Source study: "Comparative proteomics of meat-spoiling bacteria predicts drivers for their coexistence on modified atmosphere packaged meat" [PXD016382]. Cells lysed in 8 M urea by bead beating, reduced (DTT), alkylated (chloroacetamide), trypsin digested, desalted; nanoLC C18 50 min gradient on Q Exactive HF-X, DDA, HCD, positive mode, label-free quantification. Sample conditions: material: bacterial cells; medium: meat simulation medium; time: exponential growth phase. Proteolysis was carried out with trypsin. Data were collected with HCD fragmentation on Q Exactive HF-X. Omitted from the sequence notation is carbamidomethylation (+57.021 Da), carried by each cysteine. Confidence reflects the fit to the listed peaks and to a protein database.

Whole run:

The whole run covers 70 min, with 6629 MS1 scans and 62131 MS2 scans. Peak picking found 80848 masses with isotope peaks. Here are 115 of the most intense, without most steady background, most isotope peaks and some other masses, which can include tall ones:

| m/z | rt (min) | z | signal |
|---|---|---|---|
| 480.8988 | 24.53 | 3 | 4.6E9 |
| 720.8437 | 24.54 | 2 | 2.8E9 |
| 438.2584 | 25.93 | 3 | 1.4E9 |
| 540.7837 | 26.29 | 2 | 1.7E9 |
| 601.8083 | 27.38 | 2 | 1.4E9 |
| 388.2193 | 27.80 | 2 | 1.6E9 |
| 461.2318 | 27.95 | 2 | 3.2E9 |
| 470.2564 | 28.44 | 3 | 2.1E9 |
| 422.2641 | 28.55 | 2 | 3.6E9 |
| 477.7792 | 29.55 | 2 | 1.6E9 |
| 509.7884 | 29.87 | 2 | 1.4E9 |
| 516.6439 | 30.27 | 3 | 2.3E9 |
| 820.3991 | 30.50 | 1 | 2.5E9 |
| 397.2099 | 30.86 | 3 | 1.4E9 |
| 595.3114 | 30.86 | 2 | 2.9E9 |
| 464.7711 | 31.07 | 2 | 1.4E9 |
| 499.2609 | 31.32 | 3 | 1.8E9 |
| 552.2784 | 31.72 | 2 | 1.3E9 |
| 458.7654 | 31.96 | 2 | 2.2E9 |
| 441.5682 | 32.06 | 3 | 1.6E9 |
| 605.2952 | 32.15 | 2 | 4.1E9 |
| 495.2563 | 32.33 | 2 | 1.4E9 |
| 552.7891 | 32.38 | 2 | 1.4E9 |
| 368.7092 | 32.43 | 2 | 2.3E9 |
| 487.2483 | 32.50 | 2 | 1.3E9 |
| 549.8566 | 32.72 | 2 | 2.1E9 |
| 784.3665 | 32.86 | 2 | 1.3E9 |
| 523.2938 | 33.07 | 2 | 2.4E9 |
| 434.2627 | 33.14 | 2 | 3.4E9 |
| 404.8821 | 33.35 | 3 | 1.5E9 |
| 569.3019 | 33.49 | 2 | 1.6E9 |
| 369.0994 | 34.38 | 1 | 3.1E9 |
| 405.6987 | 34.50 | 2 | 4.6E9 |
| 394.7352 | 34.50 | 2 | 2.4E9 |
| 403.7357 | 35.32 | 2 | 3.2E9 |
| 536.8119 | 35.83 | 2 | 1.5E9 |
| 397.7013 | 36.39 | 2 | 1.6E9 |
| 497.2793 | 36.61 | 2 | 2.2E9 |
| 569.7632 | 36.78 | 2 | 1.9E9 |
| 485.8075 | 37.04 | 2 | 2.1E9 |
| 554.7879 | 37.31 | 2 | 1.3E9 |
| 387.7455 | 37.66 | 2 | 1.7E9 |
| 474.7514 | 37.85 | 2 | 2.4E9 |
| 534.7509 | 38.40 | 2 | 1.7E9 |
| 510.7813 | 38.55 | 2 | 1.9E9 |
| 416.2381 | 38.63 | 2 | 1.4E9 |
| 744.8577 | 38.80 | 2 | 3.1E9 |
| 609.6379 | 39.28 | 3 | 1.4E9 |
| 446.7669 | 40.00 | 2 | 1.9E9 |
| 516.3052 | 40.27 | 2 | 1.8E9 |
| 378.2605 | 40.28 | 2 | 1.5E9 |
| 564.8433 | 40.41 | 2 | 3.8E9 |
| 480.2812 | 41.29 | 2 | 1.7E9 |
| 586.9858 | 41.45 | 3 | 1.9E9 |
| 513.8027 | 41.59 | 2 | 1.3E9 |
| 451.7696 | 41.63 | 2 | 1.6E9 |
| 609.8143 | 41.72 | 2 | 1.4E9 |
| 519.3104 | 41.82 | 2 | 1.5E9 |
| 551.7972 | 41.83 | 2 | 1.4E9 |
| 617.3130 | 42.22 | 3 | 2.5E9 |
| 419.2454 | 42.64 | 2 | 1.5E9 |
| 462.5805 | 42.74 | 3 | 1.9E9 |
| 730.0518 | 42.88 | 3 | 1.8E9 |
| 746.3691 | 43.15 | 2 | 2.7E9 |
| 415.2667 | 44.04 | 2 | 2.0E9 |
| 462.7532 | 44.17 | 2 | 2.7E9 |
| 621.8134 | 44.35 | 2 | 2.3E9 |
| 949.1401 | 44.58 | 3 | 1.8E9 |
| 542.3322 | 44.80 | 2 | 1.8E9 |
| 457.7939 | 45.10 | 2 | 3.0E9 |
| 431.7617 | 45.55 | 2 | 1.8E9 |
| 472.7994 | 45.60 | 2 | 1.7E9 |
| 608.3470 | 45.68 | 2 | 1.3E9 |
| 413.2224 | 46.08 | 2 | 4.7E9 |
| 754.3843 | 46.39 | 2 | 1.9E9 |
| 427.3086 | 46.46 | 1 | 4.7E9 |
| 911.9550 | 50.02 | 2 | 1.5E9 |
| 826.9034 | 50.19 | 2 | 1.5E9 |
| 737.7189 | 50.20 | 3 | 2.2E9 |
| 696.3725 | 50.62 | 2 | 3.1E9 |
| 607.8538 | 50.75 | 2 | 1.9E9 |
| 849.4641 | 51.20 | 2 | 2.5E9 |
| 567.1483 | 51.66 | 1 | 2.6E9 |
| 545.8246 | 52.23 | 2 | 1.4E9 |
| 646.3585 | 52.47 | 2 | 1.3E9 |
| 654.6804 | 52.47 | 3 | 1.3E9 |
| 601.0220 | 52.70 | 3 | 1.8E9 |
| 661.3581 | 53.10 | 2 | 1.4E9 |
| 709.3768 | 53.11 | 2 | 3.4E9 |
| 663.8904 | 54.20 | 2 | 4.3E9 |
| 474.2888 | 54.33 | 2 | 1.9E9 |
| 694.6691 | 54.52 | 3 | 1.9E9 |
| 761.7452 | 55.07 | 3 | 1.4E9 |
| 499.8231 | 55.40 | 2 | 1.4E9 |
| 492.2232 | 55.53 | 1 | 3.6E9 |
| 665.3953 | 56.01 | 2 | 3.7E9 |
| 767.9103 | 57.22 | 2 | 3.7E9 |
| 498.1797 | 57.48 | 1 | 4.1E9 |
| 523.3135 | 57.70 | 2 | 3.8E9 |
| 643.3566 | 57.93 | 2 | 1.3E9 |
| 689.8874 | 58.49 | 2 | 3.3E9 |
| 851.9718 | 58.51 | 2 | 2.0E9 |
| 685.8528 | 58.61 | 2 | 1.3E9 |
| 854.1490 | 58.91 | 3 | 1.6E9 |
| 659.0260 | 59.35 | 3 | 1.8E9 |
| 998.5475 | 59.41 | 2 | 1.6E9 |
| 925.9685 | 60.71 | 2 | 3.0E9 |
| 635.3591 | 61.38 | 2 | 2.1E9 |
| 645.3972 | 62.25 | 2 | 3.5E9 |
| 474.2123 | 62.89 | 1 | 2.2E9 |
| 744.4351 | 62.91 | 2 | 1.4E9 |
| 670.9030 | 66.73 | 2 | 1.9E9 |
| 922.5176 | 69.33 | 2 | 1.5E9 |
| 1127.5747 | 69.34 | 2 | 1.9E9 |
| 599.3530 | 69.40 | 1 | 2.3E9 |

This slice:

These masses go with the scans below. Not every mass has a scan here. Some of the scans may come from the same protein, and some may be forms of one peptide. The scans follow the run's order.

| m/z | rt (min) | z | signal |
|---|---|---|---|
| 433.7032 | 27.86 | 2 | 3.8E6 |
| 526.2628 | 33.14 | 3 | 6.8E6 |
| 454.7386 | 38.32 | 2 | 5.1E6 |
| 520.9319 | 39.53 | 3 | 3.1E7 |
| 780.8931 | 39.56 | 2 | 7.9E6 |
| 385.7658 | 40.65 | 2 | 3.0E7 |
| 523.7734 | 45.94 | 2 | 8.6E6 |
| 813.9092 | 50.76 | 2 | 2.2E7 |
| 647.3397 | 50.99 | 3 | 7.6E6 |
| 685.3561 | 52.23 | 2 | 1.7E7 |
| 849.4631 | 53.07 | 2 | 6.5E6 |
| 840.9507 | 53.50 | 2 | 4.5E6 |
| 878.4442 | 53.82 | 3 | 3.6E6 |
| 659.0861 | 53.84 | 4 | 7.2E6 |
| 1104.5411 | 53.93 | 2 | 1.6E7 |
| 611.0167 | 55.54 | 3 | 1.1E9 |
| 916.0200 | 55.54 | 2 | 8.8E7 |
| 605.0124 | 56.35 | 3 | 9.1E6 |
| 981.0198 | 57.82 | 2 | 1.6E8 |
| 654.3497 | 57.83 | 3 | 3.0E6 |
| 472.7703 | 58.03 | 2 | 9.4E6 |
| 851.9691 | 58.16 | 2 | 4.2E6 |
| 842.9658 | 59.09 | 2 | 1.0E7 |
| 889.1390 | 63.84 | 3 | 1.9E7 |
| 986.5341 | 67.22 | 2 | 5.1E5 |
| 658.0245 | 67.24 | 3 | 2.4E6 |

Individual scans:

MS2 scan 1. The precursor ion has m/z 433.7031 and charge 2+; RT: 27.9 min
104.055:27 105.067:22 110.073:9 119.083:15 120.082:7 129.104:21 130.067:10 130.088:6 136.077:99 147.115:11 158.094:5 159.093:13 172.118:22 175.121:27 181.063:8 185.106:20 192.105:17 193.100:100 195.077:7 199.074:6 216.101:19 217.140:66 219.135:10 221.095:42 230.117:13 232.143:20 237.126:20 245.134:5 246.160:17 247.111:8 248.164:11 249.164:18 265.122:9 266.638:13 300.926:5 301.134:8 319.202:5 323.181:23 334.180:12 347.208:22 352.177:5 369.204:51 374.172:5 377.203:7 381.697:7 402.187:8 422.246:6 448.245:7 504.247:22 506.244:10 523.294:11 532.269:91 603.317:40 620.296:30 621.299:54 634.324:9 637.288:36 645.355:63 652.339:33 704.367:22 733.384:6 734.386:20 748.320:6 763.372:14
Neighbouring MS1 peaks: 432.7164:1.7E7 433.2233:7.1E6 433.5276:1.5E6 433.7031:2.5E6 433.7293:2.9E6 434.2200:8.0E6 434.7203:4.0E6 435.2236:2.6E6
Suggested sequence: TQMEAMR
Chance of being right: 90%
Protein: Ethanolamine ammonia-lyase large subunit (eutB, A0AAW9JR96)
Fragment annotation: 104.055 = immonium M; 158.094 = y1-NH3; 175.121 = y1; 230.117 = b2; 374.172 = y6-H2O^2; 377.203 = y3; 506.244 = y4; 637.288 = y5; 748.320 = y6-NH3
Probably mixed in: MIGDEATK (2+, m/z 432.72): 147.115 = y1; 245.134 = b2; 248.164 = y2; 319.202 = y3; 448.245 = y4; 620.296 = y6; 733.384 = y7

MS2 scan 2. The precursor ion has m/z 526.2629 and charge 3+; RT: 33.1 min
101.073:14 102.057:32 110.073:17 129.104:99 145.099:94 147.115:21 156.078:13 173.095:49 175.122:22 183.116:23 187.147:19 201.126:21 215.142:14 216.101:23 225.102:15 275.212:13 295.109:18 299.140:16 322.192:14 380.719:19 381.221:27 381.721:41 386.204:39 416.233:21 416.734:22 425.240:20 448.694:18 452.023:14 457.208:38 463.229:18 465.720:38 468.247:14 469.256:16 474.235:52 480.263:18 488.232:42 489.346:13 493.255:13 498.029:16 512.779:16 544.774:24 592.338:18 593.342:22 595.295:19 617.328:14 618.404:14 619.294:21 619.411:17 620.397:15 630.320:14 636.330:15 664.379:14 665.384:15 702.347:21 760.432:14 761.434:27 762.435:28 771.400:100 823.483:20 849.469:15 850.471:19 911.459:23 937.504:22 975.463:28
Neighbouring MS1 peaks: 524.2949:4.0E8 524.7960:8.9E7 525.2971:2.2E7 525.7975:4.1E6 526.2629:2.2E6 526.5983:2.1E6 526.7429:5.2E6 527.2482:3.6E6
Suggested sequence: TANTTIGM(+15.99)PGHFSAR
Chance of being right: 99%
Protein: Ethanolamine ammonia-lyase large subunit (eutB, A0AAW9JR96)
Fragment annotation: 110.073 = immonium H; 145.099 = a2; 173.095 = b2; 175.122 = y1; 386.204 = y7^2; 463.229 = y4-NH3; 480.263 = y4; 488.232 = y9^2; 512.779 = y10-CH4SO^2; 544.774 = y10^2; 595.295 = y11^2; 617.328 = y5; 771.400 = y7; 911.459 = y9-CH4SO; 975.463 = y9

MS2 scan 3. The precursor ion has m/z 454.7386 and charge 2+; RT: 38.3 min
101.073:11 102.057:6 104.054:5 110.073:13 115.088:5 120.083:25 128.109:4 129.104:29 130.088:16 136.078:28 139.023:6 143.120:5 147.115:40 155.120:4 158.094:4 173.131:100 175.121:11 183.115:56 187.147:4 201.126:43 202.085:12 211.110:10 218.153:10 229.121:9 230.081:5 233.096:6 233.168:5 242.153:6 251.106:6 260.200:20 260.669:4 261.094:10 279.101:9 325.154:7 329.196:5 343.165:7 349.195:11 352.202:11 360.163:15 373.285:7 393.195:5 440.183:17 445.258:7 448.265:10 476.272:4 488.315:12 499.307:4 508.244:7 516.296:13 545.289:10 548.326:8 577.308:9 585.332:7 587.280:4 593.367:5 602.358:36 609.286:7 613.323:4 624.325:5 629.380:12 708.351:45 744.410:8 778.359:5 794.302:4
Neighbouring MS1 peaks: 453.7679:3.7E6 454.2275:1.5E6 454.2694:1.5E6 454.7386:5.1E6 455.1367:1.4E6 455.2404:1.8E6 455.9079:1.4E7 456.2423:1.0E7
Suggested sequence: TVMEVMAK
Chance of being right: 99%
Protein: Ethanolamine ammonia-lyase large subunit (eutB, A0AAW9JR96)
Fragment annotation: 102.057 = immonium E; 104.054 = immonium M; 129.104 = y1-H2O; 130.088 = y1-NH3; 147.115 = y1; 173.131 = a2; 183.115 = b2-H2O; 201.126 = b2; 211.110 = EV-H2O internal; 218.153 = y2; 229.121 = EV internal; 261.094 = ME internal; 349.195 = y3; 360.163 = VME internal; 448.265 = y4; 577.308 = y5; 708.351 = y6

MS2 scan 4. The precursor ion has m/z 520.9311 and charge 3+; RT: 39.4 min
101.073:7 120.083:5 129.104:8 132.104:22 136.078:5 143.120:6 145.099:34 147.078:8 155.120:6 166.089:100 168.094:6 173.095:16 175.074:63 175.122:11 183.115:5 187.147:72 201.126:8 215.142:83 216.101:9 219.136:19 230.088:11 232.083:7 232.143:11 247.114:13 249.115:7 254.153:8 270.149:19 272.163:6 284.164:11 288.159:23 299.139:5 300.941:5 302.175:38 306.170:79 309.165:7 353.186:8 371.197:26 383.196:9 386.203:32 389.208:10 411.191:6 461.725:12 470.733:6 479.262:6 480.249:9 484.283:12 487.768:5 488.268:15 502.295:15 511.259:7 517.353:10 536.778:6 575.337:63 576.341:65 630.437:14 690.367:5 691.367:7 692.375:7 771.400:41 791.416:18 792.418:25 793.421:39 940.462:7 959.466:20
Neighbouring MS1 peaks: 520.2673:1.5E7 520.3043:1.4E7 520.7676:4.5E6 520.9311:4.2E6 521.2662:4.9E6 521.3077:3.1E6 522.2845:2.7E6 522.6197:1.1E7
Relative to scan 2, this peptide measures about 16.00 Da lighter. Recurring here: scan 2's b2, y1, y7 and y7^2. Shifted by that mass, divided by the ion's charge: that scan's y9 to 959.466, y10^2 to 536.778.
Suggested sequence: TANTTIGMPGHFSAR
Chance of being right: 90%
Protein: Ethanolamine ammonia-lyase large subunit (eutB, A0AAW9JR96)
Fragment annotation: 120.083 = immonium F; 145.099 = a2; 173.095 = b2; 175.122 = y1; 309.165 = y5^2; 386.203 = y7^2; 536.778 = y10^2; 771.400 = y7; 959.466 = y9

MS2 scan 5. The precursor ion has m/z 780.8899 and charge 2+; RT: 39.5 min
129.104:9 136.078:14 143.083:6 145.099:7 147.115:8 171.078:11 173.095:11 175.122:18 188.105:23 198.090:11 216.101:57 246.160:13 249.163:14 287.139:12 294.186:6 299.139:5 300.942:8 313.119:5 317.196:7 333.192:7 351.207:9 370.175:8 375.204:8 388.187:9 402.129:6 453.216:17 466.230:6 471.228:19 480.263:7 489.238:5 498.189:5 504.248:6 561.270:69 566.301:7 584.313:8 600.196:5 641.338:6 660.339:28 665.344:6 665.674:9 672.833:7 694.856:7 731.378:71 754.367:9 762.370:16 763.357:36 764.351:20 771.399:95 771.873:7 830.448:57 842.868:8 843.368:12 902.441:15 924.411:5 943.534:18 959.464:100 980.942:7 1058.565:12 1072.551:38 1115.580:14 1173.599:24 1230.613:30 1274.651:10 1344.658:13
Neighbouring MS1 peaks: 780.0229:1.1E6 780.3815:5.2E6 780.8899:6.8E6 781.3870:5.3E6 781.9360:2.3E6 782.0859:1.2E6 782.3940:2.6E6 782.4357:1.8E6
The same neutral mass as scan 4, in a different charge state and at about the same time. Shared peaks include scan 4's b2, y1, y7 and y9.
Suggested sequence: TANTTIGMPGHFSAR
Chance of being right: 90%
Protein: Ethanolamine ammonia-lyase large subunit (eutB, A0AAW9JR96)
Fragment annotation: 145.099 = a2; 173.095 = b2; 175.122 = y1; 246.160 = y2; 287.139 = b3; 333.192 = y3; 370.175 = b4-H2O; 388.187 = b4; 471.228 = b5-H2O; 480.263 = y4; 489.238 = b5; 584.313 = b6-H2O; 641.338 = b7-H2O; 694.856 = y13^2; 754.367 = y7-NH3; 771.399 = y7; 902.441 = y8; 959.464 = y9; 1072.551 = y10; 1173.599 = y11; 1274.651 = y12

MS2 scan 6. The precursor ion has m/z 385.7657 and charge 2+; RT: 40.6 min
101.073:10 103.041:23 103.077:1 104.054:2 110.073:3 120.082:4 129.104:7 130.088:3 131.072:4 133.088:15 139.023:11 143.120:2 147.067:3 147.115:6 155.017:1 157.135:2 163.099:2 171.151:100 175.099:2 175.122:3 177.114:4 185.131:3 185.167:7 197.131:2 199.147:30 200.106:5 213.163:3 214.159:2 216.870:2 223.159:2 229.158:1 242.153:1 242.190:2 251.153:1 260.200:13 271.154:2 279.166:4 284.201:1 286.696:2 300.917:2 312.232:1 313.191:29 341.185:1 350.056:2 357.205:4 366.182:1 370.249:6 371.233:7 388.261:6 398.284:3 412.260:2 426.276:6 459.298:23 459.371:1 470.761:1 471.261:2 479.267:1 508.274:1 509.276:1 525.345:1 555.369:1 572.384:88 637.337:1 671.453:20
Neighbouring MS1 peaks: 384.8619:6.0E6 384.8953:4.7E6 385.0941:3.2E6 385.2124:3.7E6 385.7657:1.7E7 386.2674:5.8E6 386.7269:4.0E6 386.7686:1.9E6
Suggested sequence: VVLAQLK
Chance of being right: 99%
Protein: Ethanolamine ammonia-lyase large subunit (eutB, A0AAW9JR96)
Fragment annotation: 101.073 = immonium Q; 129.104 = y1-H2O; 130.088 = y1-NH3; 147.115 = y1; 157.135 = LA-CO internal; 171.151 = a2; 185.131 = LA internal; 185.167 = VL-CO internal; 199.147 = b2; 200.106 = AQ internal; 213.163 = VL internal; 214.159 = QL-CO internal; 242.153 = QL internal; 242.190 = y2-H2O; 260.200 = y2; 284.201 = VLA internal; 286.696 = y5^2; 312.232 = b3; 313.191 = LAQ internal; 370.249 = y3-H2O; 371.233 = y3-NH3; 388.261 = y3; 412.260 = VLAQ internal; 426.276 = LAQL internal; 459.298 = y4; 572.384 = y5; 671.453 = y6

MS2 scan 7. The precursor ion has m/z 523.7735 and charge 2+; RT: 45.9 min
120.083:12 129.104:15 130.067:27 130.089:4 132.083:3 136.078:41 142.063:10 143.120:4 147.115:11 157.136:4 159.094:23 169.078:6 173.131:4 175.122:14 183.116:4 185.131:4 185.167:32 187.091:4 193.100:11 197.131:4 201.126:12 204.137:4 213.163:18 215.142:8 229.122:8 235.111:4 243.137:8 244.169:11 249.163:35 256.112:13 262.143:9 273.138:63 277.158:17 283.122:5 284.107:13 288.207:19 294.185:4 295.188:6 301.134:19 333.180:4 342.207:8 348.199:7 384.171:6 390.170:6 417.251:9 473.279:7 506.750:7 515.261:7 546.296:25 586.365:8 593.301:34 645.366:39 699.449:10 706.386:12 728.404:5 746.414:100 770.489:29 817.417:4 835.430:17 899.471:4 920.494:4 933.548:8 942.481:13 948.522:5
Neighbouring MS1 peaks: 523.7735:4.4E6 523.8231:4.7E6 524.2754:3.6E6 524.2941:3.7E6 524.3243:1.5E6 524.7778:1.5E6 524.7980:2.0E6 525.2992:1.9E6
Suggested sequence: NWTVEELR
Chance of being right: 99%
Protein: Ethanolamine ammonia-lyase large subunit (eutB, A0AAW9JR96)
Fragment annotation: 159.094 = immonium W; 175.122 = y1; 273.138 = a2; 283.122 = b2-H2O; 284.107 = b2-NH3; 288.207 = y2; 301.134 = b2; 384.171 = b3-H2O; 417.251 = y3; 515.261 = parent-NH3^2; 546.296 = y4; 645.366 = y5; 728.404 = y6-H2O; 746.414 = y6
Probably mixed in: IYALLTQPK (2+, m/z 523.82): 147.115 = y1; 244.169 = y2; 277.158 = b2; 348.199 = b3; 473.279 = y4; 586.365 = y5; 699.449 = y6; 770.489 = y7; 933.548 = y8

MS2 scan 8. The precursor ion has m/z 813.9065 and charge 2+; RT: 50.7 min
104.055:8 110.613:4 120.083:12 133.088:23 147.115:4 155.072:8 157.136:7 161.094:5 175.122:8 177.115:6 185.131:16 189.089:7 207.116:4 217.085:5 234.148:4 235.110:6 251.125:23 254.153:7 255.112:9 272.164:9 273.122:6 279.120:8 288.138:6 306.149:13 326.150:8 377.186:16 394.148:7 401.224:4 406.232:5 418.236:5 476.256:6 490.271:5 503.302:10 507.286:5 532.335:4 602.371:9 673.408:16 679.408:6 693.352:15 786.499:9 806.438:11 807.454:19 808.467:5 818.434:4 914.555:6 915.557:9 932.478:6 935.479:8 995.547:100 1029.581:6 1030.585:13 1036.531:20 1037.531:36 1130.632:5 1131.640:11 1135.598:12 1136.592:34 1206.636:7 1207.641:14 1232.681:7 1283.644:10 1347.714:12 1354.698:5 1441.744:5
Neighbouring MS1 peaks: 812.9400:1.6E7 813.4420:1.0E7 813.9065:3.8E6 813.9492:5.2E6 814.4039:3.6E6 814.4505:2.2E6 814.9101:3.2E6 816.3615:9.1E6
Suggested sequence: GNTAFGFNATDIAEAK
Chance of being right: 90%
Protein: Ethanolamine ammonia-lyase large subunit (eutB, A0AAW9JR96)
Fragment annotation: 120.083 = immonium F; 147.115 = y1; 255.112 = b3-H2O; 273.122 = b3; 326.150 = b4-H2O; 418.236 = y4; 818.434 = y8; 932.478 = y9; 1283.644 = y12
Probably mixed in: IASFAVTELGETTASK (2+, m/z 812.93): 185.131 = b2; 234.148 = y2; 272.164 = b3; 406.232 = y4; 490.271 = b5; 507.286 = y5; 693.352 = y7; 806.438 = y8; 935.479 = y9; 1036.531 = y10; 1135.598 = y11; 1206.636 = y12

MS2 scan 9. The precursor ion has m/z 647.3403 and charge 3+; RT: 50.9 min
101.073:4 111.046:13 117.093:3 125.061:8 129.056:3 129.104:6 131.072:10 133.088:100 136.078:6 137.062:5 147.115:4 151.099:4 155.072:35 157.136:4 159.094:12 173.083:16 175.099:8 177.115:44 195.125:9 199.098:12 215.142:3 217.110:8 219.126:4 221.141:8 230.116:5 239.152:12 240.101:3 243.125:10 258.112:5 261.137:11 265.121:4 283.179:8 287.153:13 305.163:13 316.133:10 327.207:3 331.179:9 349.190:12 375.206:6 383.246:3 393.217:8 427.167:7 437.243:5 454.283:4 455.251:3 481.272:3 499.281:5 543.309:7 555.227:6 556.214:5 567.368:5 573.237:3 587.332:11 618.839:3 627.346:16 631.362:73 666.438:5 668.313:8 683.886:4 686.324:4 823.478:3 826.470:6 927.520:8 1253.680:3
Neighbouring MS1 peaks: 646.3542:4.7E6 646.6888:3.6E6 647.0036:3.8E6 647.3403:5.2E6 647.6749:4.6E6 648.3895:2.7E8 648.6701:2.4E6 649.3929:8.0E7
Suggested sequence: QEWEIPTQTCVLAHVK selected as M+1
Chance of being right: 99%
Protein: Ethanolamine ammonia-lyase large subunit (eutB, A0AAW9JR96)
Fragment annotation: 101.073 = a1; 129.104 = y1-H2O; 147.115 = y1; 159.094 = immonium W; 230.116 = a2; 240.101 = b2-H2O; 258.112 = b2; 383.246 = y3; 427.167 = b3-NH3; 454.283 = y4; 555.227 = b4-H2O; 556.214 = b4-NH3; 567.368 = y5; 573.237 = b4; 627.346 = y11^2; 666.438 = y6; 668.313 = b5-H2O; 683.886 = y12^2; 686.324 = b5; 826.470 = y7; 927.520 = y8; 1253.680 = y11

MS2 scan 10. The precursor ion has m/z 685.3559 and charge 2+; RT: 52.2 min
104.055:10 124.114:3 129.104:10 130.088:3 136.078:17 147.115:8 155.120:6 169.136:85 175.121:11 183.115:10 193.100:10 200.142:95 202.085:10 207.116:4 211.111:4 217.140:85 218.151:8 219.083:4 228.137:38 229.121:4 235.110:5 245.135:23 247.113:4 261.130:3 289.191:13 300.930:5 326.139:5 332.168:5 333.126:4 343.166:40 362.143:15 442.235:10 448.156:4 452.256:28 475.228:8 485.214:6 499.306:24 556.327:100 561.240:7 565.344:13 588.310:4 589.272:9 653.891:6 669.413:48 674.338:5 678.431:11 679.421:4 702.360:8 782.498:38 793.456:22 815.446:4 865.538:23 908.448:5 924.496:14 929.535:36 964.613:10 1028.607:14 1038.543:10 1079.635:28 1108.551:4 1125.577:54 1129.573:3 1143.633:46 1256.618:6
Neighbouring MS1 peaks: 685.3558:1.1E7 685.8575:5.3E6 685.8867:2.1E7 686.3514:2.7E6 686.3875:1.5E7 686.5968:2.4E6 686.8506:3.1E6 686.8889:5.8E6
Suggested sequence: LMSNMDLIYAAK
Chance of being right: 99%
Protein: Ethanolamine ammonia-lyase large subunit (eutB, A0AAW9JR96)
Fragment annotation: 104.055 = immonium M; 129.104 = y1-H2O; 130.088 = y1-NH3; 136.078 = immonium Y; 147.115 = y1; 200.142 = y2-H2O; 217.140 = a2; 218.151 = y2; 245.135 = b2; 289.191 = y3; 332.168 = b3; 333.126 = MSN internal; 448.156 = SNMD internal; 452.256 = y4; 565.344 = y5; 678.431 = y6; 793.456 = y7; 924.496 = y8; 1038.543 = y9; 1108.551 = y10-NH3; 1125.577 = y10; 1256.618 = y11
Probably mixed in: NIDVM(+15.99)LLGPQVR (2+, m/z 685.89): 175.121 = y1; 228.137 = b2; 343.166 = b3; 442.235 = b4; 499.306 = y4; 556.327 = y5; 589.272 = b5; 669.413 = y6; 702.360 = b6; 782.498 = y7; 815.446 = b7; 929.535 = y8; 1028.607 = y9; 1143.633 = y10

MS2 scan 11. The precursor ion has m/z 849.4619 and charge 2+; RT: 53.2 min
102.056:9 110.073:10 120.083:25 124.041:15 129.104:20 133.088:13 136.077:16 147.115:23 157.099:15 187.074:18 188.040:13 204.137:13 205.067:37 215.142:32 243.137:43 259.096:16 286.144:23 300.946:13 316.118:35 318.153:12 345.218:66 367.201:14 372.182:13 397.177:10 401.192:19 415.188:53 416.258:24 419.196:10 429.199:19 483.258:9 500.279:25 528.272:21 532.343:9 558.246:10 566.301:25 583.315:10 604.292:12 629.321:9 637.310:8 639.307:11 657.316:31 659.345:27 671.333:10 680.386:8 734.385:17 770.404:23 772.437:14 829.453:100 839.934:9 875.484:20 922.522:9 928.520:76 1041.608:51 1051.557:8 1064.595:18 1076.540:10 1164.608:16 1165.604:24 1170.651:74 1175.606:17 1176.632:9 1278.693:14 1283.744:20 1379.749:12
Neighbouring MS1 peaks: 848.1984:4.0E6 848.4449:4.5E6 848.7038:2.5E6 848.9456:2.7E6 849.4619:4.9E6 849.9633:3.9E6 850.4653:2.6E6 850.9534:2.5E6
Suggested sequence: VGEEIEIVGINEAPTK
Chance of being right: 99%
Protein: Elongation factor Tu (tuf, A0AAW9K5J9)
Fragment annotation: 102.056 = immonium E; 129.104 = a2; 147.115 = y1; 157.099 = b2; 187.074 = GE internal; 215.142 = EI-CO internal; 243.137 = EI internal; 259.096 = EE internal; 286.144 = b3; 316.118 = GEE internal; 345.218 = y3; 372.182 = EEI internal; 397.177 = b4-H2O; 415.188 = b4; 416.258 = y4; 500.279 = a5; 528.272 = b5; 629.321 = a6; 639.307 = b6-H2O; 657.316 = b6; 659.345 = y6; 770.404 = b7; 772.437 = y7; 829.453 = y8; 928.520 = y9; 1041.608 = y10; 1170.651 = y11; 1283.744 = y12
Probably mixed in: GM(+15.99)LTINEELIAQYGK (2+, m/z 848.45): 204.137 = y2; 205.067 = b2; 318.153 = b3; 367.201 = y3; 566.301 = y5; 1164.608 = y10

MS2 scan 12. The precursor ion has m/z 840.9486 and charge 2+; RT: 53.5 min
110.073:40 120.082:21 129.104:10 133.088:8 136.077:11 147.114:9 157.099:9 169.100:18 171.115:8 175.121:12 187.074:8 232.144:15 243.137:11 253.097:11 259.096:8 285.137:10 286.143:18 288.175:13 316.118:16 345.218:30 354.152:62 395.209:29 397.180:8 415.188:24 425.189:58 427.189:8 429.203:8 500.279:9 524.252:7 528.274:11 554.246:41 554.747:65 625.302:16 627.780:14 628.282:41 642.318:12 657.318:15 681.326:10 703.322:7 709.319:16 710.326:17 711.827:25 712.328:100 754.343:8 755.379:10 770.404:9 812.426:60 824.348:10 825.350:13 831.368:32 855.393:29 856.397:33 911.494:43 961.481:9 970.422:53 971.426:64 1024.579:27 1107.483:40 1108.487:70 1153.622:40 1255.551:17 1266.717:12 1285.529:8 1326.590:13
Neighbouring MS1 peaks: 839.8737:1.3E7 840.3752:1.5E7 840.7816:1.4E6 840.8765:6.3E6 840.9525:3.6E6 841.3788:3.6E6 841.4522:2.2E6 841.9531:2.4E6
Compared with scan 11, this peptide measures about 17.03 Da lighter. Shared peaks include scan 11's b2, b3, b4, b5, b6, b7, y1 and y3. Shifted by that mass: scan 11's y6 to 642.318, y8 to 812.426, y9 to 911.494, y10 to 1024.579, y11 to 1153.622.
Suggested sequence: VGEEIEIVGIN(-17.03)EAPTK
Chance of being right: 70%
Also possible: other (30%)
Protein: Elongation factor Tu (tuf, A0AAW9K5J9), if the peptide is right
Fragment annotation: 129.104 = a2; 147.114 = y1; 157.099 = b2; 286.143 = b3; 316.118 = GEE internal; 345.218 = y3; 397.180 = b4-H2O; 415.188 = b4; 429.203 = GEEI internal; 500.279 = a5; 528.274 = b5; 642.318 = y6; 657.318 = b6; 770.404 = b7; 812.426 = y8; 911.494 = y9; 1024.579 = y10; 1153.622 = y11; 1266.717 = y12

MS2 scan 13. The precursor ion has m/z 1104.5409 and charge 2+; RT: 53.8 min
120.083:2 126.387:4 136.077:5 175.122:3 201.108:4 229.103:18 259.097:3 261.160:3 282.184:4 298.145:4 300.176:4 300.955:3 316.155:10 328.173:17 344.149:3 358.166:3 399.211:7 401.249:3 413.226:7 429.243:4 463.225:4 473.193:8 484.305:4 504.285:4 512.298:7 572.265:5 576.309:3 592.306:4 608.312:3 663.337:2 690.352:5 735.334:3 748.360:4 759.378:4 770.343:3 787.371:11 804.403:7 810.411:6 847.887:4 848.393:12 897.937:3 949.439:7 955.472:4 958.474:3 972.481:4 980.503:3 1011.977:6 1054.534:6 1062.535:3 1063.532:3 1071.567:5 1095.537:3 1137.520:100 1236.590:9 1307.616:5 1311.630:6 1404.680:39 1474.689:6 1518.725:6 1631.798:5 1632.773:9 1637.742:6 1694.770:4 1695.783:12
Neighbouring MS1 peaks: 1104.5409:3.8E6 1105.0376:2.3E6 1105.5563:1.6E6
Suggested sequence: LSDLFNNPAVPYEEDEVTR
Chance of being right: 99%
Protein: Ethanolamine ammonia-lyase large subunit (eutB, A0AAW9JR96)
Fragment annotation: 120.083 = immonium F; 136.077 = immonium Y; 175.122 = y1; 259.097 = EE internal; 298.145 = b3-H2O; 316.155 = b3; 344.149 = DEV internal; 429.243 = b4; 463.225 = SDLF internal; 473.193 = EDEV internal; 504.285 = y4; 576.309 = b5; 690.352 = b6; 748.360 = y6; 787.371 = b7-NH3; 804.403 = b7; 955.472 = b9-NH3; 972.481 = b9; 1054.534 = b10-NH3; 1071.567 = b10; 1095.537 = parent-H2O^2; 1137.520 = y9; 1236.590 = y10; 1307.616 = y11; 1404.680 = y12; 1518.725 = y13; 1632.773 = y14

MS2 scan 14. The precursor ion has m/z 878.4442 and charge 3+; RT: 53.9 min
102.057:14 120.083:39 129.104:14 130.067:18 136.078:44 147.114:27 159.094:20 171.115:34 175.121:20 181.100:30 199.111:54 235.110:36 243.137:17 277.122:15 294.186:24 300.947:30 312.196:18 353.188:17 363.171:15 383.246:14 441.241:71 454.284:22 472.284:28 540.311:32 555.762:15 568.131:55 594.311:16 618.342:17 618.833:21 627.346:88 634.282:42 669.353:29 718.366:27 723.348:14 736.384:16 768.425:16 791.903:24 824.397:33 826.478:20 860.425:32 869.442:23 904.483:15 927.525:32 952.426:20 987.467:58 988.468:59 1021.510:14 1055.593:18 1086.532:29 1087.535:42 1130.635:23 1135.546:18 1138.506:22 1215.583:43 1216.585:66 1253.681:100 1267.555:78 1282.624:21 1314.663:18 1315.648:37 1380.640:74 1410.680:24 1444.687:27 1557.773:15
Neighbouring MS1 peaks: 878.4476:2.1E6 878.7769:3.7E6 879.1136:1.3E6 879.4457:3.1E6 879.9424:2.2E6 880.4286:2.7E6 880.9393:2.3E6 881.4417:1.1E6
Suggested sequence: FEDFRQEWEIPTQTCVLAHVK
Chance of being right: 90%
Protein: Ethanolamine ammonia-lyase large subunit (eutB, A0AAW9JR96)
Fragment annotation: 102.057 = immonium E; 120.083 = immonium F; 129.104 = y1-H2O; 147.114 = y1; 159.094 = immonium W; 277.122 = b2; 294.186 = IPT-H2O internal; 312.196 = IPT internal; 383.246 = y3; 441.241 = EIPT internal; 454.284 = y4; 618.342 = y11-H2O^2; 618.833 = y11-NH3^2; 627.346 = y11^2; 634.282 = b9^2; 826.478 = y7; 927.525 = y8; 952.426 = b7; 1055.593 = y9; 1138.506 = b8; 1253.681 = y11; 1267.555 = b9; 1380.640 = b10

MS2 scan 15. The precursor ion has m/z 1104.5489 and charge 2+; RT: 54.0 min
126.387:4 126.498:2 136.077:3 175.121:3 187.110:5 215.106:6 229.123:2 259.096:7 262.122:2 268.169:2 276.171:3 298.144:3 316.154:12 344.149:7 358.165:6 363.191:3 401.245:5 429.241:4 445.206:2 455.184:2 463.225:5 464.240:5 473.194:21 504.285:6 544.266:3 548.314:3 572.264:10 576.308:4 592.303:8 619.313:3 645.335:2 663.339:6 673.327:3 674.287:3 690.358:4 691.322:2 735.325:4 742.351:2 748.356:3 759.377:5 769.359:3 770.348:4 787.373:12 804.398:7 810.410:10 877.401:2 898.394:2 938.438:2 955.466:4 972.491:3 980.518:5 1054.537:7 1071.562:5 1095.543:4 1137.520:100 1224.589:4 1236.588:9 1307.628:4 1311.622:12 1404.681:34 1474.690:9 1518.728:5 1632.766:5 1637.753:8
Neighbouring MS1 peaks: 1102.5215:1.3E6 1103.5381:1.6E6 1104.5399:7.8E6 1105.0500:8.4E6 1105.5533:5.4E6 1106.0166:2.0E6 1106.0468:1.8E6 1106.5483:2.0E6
Same precursor as scan 13 and at about the same time. The peaks in common include that scan's y4, y6, y9, y10, y11, y12, y13 and y14.
Suggested sequence: LSDLFNNPAVPYEEDEVTR
Chance of being right: 90%
Protein: Ethanolamine ammonia-lyase large subunit (eutB, A0AAW9JR96)
Fragment annotation: 136.077 = immonium Y; 175.121 = y1; 229.123 = DL internal; 259.096 = EE internal; 262.122 = FN internal; 268.169 = PAV internal; 276.171 = y2; 298.144 = b3-H2O; 316.154 = b3; 344.149 = DEV internal; 401.245 = a4; 429.241 = b4; 463.225 = SDLF internal; 473.194 = EDEV internal; 504.285 = y4; 548.314 = a5; 576.308 = b5; 619.313 = y5; 673.327 = b6-NH3; 690.358 = b6; 748.356 = y6; 787.373 = b7-NH3; 804.398 = b7; 877.401 = y7; 955.466 = b9-NH3; 972.491 = b9; 1054.537 = b10-NH3; 1071.562 = b10; 1095.543 = parent-H2O^2; 1137.520 = y9; 1236.588 = y10; 1307.628 = y11; 1404.681 = y12; 1518.728 = y13; 1632.766 = y14

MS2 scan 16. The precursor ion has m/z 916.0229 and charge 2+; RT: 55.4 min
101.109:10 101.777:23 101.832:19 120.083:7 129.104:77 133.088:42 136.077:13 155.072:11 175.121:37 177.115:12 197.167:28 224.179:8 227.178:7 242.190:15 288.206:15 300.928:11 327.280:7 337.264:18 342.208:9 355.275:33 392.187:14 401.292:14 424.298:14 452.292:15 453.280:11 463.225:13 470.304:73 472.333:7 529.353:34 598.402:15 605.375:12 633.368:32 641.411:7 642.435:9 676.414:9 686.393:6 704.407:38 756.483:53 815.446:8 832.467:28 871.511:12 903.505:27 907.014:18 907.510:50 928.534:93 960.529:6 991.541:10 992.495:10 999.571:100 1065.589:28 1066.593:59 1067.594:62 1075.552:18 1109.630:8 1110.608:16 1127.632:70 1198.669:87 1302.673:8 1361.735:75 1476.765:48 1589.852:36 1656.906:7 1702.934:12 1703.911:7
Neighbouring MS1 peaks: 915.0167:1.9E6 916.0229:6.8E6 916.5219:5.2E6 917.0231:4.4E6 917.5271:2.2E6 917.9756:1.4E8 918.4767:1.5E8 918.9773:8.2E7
Suggested sequence: KLLDYAQAGDNIGALLR
Chance of being right: 99%
Protein: Elongation factor Tu (tuf, A0AAW9K5J9)
Fragment annotation: 101.109 = a1; 136.077 = immonium Y; 175.121 = y1; 224.179 = b2-H2O; 227.178 = LL internal; 242.190 = b2; 288.206 = y2; 327.280 = a3; 337.264 = b3-H2O; 342.208 = LLD internal; 355.275 = b3; 392.187 = LDY internal; 401.292 = y3; 452.292 = b4-H2O; 453.280 = b4-NH3; 463.225 = LDYA internal; 470.304 = b4; 472.333 = y4; 529.353 = y5; 605.375 = a5; 633.368 = b5; 642.435 = y6; 676.414 = a6; 686.393 = b6-H2O; 704.407 = b6; 756.483 = y7; 815.446 = b7-NH3; 832.467 = b7; 871.511 = y8; 903.505 = b8; 907.014 = parent-H2O^2; 907.510 = parent-NH3^2; 928.534 = y9; 960.529 = b9; 999.571 = y10; 1075.552 = b10; 1109.630 = y11-H2O; 1110.608 = y11-NH3; 1127.632 = y11; 1198.669 = y12; 1361.735 = y13; 1476.765 = y14; 1589.852 = y15; 1656.906 = b16; 1702.934 = y16

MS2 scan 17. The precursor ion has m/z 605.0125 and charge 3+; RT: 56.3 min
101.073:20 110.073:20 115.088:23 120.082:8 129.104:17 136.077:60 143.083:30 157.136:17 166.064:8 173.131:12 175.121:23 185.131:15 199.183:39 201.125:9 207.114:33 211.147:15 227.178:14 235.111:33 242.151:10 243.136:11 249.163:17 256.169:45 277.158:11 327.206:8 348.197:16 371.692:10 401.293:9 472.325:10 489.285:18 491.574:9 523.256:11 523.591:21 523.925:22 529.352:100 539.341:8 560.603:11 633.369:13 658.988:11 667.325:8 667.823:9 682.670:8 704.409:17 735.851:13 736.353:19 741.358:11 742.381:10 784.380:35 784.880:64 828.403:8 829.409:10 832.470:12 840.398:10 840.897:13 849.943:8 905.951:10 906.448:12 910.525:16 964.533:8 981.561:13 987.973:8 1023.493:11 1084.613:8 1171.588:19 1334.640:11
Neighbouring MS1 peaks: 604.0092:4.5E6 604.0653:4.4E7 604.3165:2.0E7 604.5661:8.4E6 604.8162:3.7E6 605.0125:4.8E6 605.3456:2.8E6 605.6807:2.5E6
Compared with scan 16, this peptide measures about 18.02 Da lighter. Recurring here: that scan's b5, b6, b7, y1, y3 and y5. Moved by the same mass: that scan's y9 to 910.525, y10 to 981.561.
Suggested sequence: KLLDYAQAGD(-18.01)NIGALLR
Chance of being right: 85%
Also possible: other (15%)
Protein: Elongation factor Tu (tuf, A0AAW9K5J9)
Fragment annotation: 101.073 = immonium Q; 136.077 = immonium Y; 175.121 = y1; 242.151 = IGA internal; 401.293 = y3; 529.352 = y5; 633.369 = b5; 704.409 = b6; 832.470 = b7; 910.525 = y9; 964.533 = y10-NH3; 981.561 = y10; 1171.588 = b11

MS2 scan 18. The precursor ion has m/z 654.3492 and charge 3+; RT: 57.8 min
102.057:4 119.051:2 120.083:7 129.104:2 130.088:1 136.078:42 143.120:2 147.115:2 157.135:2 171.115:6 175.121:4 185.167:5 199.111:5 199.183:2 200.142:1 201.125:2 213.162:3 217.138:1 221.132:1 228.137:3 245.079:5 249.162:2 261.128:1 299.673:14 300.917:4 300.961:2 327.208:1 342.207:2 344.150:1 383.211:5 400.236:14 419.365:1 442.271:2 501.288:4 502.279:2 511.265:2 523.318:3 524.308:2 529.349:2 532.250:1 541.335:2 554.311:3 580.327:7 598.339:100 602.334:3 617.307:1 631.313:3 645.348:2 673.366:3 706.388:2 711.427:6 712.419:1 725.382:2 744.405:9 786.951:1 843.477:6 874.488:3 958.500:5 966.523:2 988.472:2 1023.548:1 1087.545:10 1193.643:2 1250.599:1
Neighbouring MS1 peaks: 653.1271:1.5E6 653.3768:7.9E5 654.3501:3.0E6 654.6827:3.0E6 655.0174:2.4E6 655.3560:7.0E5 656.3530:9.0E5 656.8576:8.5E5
Suggested sequence: VLELM(+15.99)AAVDEYIPTPQR
Chance of being right: 99%
Protein: Elongation factor Tu (tuf, A0AAW9K5J9)
Fragment annotation: 102.057 = immonium E; 136.078 = immonium Y; 143.120 = AV-CO internal; 171.115 = AV internal; 175.121 = y1; 185.167 = a2; 199.111 = PT internal; 213.162 = b2; 245.079 = DE internal; 261.128 = LM(+15.99) internal; 299.673 = y5^2; 342.207 = b3; 344.150 = VDE internal; 383.211 = y3-NH3; 400.236 = y3; 501.288 = y4; 580.327 = y5-H2O; 598.339 = y5; 602.334 = b5; 673.366 = b6; 711.427 = y6; 744.405 = b7; 843.477 = b8; 874.488 = y7; 958.500 = b9; 1023.548 = b10-CH4SO; 1087.545 = b10; 1250.599 = b11

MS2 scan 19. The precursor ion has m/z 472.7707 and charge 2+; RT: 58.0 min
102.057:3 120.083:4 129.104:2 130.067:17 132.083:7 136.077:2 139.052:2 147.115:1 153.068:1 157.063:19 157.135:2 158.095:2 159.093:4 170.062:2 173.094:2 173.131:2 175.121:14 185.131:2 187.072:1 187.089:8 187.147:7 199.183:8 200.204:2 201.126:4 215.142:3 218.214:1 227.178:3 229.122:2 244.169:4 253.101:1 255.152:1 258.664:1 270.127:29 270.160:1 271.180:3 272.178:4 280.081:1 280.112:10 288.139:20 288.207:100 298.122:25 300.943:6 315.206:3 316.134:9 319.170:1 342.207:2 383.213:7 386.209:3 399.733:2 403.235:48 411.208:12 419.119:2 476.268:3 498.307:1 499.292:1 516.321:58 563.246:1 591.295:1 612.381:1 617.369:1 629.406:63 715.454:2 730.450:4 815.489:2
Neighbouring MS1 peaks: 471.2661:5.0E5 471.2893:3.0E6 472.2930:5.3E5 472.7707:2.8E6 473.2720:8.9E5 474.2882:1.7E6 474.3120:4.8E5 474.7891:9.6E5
Suggested sequence: EWLLDLR
Chance of being right: 99%
Protein: Ethanolamine ammonia-lyase large subunit (eutB, A0AAW9JR96)
Fragment annotation: 102.057 = a1; 158.095 = y1-NH3; 159.093 = immonium W; 175.121 = y1; 199.183 = LL-CO internal; 201.126 = LD-CO internal; 227.178 = LL internal; 229.122 = LD internal; 258.664 = y4^2; 271.180 = y2-NH3; 288.139 = a2; 288.207 = y2; 298.122 = b2-H2O; 315.206 = y5^2; 316.134 = b2; 342.207 = LLD internal; 386.209 = y3-NH3; 399.733 = y6-NH3^2; 403.235 = y3; 411.208 = b3-H2O; 498.307 = y4-H2O; 499.292 = y4-NH3; 516.321 = y4; 612.381 = y5-NH3; 629.406 = y5; 815.489 = y6

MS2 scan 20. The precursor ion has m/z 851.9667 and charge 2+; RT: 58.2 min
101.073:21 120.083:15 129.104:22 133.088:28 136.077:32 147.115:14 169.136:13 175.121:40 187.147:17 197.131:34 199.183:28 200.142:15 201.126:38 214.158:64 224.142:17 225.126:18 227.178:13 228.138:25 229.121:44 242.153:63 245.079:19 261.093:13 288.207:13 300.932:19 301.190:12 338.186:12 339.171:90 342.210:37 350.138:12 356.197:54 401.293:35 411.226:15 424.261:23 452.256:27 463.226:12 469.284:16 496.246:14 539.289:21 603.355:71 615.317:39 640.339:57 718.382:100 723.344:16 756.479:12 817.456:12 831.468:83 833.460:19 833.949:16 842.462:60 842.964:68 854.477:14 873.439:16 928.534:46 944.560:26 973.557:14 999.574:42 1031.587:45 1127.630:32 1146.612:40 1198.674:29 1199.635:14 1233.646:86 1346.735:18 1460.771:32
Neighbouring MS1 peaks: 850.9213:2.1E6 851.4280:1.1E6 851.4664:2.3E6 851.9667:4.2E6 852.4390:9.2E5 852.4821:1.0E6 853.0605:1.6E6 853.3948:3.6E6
Against scan 16, this peptide measures about 128.11 Da lighter. Shared peaks include scan 16's y1, y2, y3, y7, y9, y10, y11 and y12.
Suggested sequence: LLDYAQAGDNIGALLR
Chance of being right: 90%
Protein: Elongation factor Tu (tuf, A0AAW9K5J9)
Fragment annotation: 101.073 = immonium Q; 136.077 = immonium Y; 175.121 = y1; 199.183 = a2; 227.178 = b2; 242.153 = IGA internal; 288.207 = y2; 342.210 = b3; 350.138 = DYA internal; 356.197 = NIGA internal; 401.293 = y3; 463.226 = LDYA internal; 756.479 = y7; 842.964 = parent-H2O^2; 854.477 = y8-NH3; 928.534 = y9; 999.574 = y10; 1127.630 = y11; 1198.674 = y12

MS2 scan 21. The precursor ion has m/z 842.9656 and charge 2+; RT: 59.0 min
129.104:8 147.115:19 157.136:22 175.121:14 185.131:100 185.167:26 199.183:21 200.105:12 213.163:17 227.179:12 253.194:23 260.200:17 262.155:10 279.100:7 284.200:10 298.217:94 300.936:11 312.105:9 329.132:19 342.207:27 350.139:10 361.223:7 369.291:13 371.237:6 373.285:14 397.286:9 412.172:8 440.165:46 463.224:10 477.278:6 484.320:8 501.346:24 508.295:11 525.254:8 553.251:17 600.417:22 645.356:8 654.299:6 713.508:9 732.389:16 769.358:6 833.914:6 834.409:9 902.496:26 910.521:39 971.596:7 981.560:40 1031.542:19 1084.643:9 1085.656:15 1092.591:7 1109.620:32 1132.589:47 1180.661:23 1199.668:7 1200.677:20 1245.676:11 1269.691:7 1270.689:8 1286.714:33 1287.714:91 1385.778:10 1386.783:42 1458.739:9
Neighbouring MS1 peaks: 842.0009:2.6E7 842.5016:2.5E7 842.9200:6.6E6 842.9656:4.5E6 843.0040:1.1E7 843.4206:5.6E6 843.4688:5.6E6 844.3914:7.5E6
Suggested sequence: LLDYAQAGD(-18.01)NIGALLR
Chance of being right: 35%
Also possible: other (65%)
Protein: Elongation factor Tu (tuf, A0AAW9K5J9), if the peptide is right
Fragment annotation: 175.121 = y1; 199.183 = a2; 227.179 = b2; 342.207 = b3; 910.521 = y9; 981.560 = y10; 1092.591 = y11-NH3; 1109.620 = y11; 1180.661 = y12

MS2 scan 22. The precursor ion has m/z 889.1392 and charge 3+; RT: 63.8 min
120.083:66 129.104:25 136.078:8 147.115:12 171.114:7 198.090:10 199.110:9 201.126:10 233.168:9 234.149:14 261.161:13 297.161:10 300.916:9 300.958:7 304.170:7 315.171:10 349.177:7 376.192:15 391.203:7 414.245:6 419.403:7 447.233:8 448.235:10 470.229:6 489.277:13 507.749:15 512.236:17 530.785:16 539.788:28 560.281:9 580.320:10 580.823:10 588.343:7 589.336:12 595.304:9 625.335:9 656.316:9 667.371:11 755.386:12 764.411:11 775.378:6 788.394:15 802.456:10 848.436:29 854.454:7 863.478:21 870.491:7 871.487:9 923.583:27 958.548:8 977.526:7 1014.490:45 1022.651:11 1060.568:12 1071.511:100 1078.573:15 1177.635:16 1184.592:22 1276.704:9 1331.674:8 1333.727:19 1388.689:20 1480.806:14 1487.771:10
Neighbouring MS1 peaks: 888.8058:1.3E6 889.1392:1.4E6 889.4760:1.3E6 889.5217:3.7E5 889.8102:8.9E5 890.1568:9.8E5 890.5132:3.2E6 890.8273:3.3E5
Suggested sequence: KFDPYLVNTVVGFIGPEYLYDSK selected as M+1
Chance of being right: 98%
Protein: Ethanolamine ammonia-lyase large subunit (eutB, A0AAW9JR96)
Fragment annotation: 120.083 = immonium F; 129.104 = y1-H2O; 136.078 = immonium Y; 147.115 = y1; 171.114 = IG internal; 201.126 = TV internal; 234.149 = y2; 297.161 = VNT-H2O internal; 304.170 = VGF internal; 315.171 = VNT internal; 349.177 = y3; 391.203 = b3; 507.749 = y8^2; 512.236 = y4; 530.785 = b9-H2O^2; 539.788 = b9^2; 580.320 = b10-H2O^2; 580.823 = b10-H2O^2 13C; 625.335 = y5; 667.371 = b12^2; 764.411 = b6; 788.394 = y6; 863.478 = b7; 977.526 = b8; 1014.490 = y8; 1060.568 = b9-H2O; 1071.511 = y9; 1078.573 = b9; 1177.635 = b10; 1184.592 = y10; 1276.704 = b11; 1331.674 = y11; 1333.727 = b12; 1388.689 = y12; 1480.806 = b13; 1487.771 = y13

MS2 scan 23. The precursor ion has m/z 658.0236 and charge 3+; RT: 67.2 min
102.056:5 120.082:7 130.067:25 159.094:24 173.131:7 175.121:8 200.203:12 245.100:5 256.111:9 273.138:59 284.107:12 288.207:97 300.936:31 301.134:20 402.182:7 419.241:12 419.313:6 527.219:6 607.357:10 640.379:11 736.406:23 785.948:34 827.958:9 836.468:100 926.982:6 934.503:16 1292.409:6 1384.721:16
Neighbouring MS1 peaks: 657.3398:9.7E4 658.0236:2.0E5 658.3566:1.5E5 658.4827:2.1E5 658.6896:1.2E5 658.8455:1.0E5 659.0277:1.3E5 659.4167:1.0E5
Relative to scan 7, the neutral mass is about 925.52 Da heavier. Shared peaks include scan 7's b2, y1 and y2.
Suggested sequence: NWTVEELREWLLDLR
Chance of being right: 90%
Protein: Ethanolamine ammonia-lyase large subunit (eutB, A0AAW9JR96)
Fragment annotation: 102.056 = immonium E; 159.094 = immonium W; 175.121 = y1; 273.138 = a2; 284.107 = b2-NH3; 288.207 = y2; 301.134 = b2; 402.182 = b3; 607.357 = y9^2; 736.406 = y11^2; 785.948 = y12^2; 827.958 = y13-NH3^2; 836.468 = y13^2

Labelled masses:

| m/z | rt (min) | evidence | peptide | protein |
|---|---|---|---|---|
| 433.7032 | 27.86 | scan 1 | TQMEAMR | eutB |
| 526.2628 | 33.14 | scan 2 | TANTTIGM(+15.99)PGHFSAR | eutB |
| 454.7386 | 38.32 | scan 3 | TVMEVMAK | eutB |
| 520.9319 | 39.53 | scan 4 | TANTTIGMPGHFSAR | eutB |
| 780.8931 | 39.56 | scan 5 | TANTTIGMPGHFSAR | eutB |
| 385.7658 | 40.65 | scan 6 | VVLAQLK | eutB |
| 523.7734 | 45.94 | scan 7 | NWTVEELR | eutB |
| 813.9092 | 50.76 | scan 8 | GNTAFGFNATDIAEAK | eutB |
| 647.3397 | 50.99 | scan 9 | QEWEIPTQTCVLAHVK selected as M+1 | eutB |
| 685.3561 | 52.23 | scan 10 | LMSNMDLIYAAK | eutB |
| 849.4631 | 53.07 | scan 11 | VGEEIEIVGINEAPTK | tuf |
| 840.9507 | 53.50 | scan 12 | VGEEIEIVGIN(-17.03)EAPTK (uncertain) | tuf, if the peptide is right |
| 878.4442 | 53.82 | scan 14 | FEDFRQEWEIPTQTCVLAHVK | eutB |
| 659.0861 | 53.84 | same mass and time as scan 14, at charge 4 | FEDFRQEWEIPTQTCVLAHVK | eutB |
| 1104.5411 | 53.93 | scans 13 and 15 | LSDLFNNPAVPYEEDEVTR | eutB |
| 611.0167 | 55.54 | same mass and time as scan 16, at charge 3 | KLLDYAQAGDNIGALLR | tuf |
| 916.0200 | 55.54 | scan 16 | KLLDYAQAGDNIGALLR | tuf |
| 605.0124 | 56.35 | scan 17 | KLLDYAQAGD(-18.01)NIGALLR | tuf |
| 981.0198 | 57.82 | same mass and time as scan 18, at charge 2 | VLELM(+15.99)AAVDEYIPTPQR | tuf |
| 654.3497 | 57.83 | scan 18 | VLELM(+15.99)AAVDEYIPTPQR | tuf |
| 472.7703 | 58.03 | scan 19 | EWLLDLR | eutB |
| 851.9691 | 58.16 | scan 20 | LLDYAQAGDNIGALLR | tuf |
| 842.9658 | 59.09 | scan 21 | LLDYAQAGD(-18.01)NIGALLR (only a guess) | tuf, if the peptide is right |
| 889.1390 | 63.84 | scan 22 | KFDPYLVNTVVGFIGPEYLYDSK selected as M+1 | eutB |
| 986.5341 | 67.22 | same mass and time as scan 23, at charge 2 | NWTVEELREWLLDLR | eutB |
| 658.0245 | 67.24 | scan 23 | NWTVEELREWLLDLR | eutB |

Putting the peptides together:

- Scans 1, 2, 3, 4, 5, 6, 7, 8, 9, 10, 13, 14, 15, 19, 22 and 23: 13 peptides of Ethanolamine ammonia-lyase large subunit (eutB, A0AAW9JR96). These scans cover residues 16-23, 49-74, 90-104, 128-139, 146-160, 209-236, 254-269 and 317-339 of its 455 residues.
- Scans 11, 16, 17, 18 and 20: 4 peptides of Elongation factor Tu (tuf, A0AAW9K5J9). These scans cover residues 189-205, 239-254 and 265-281 of its 298 residues. Scans 12 and 21 may belong here too.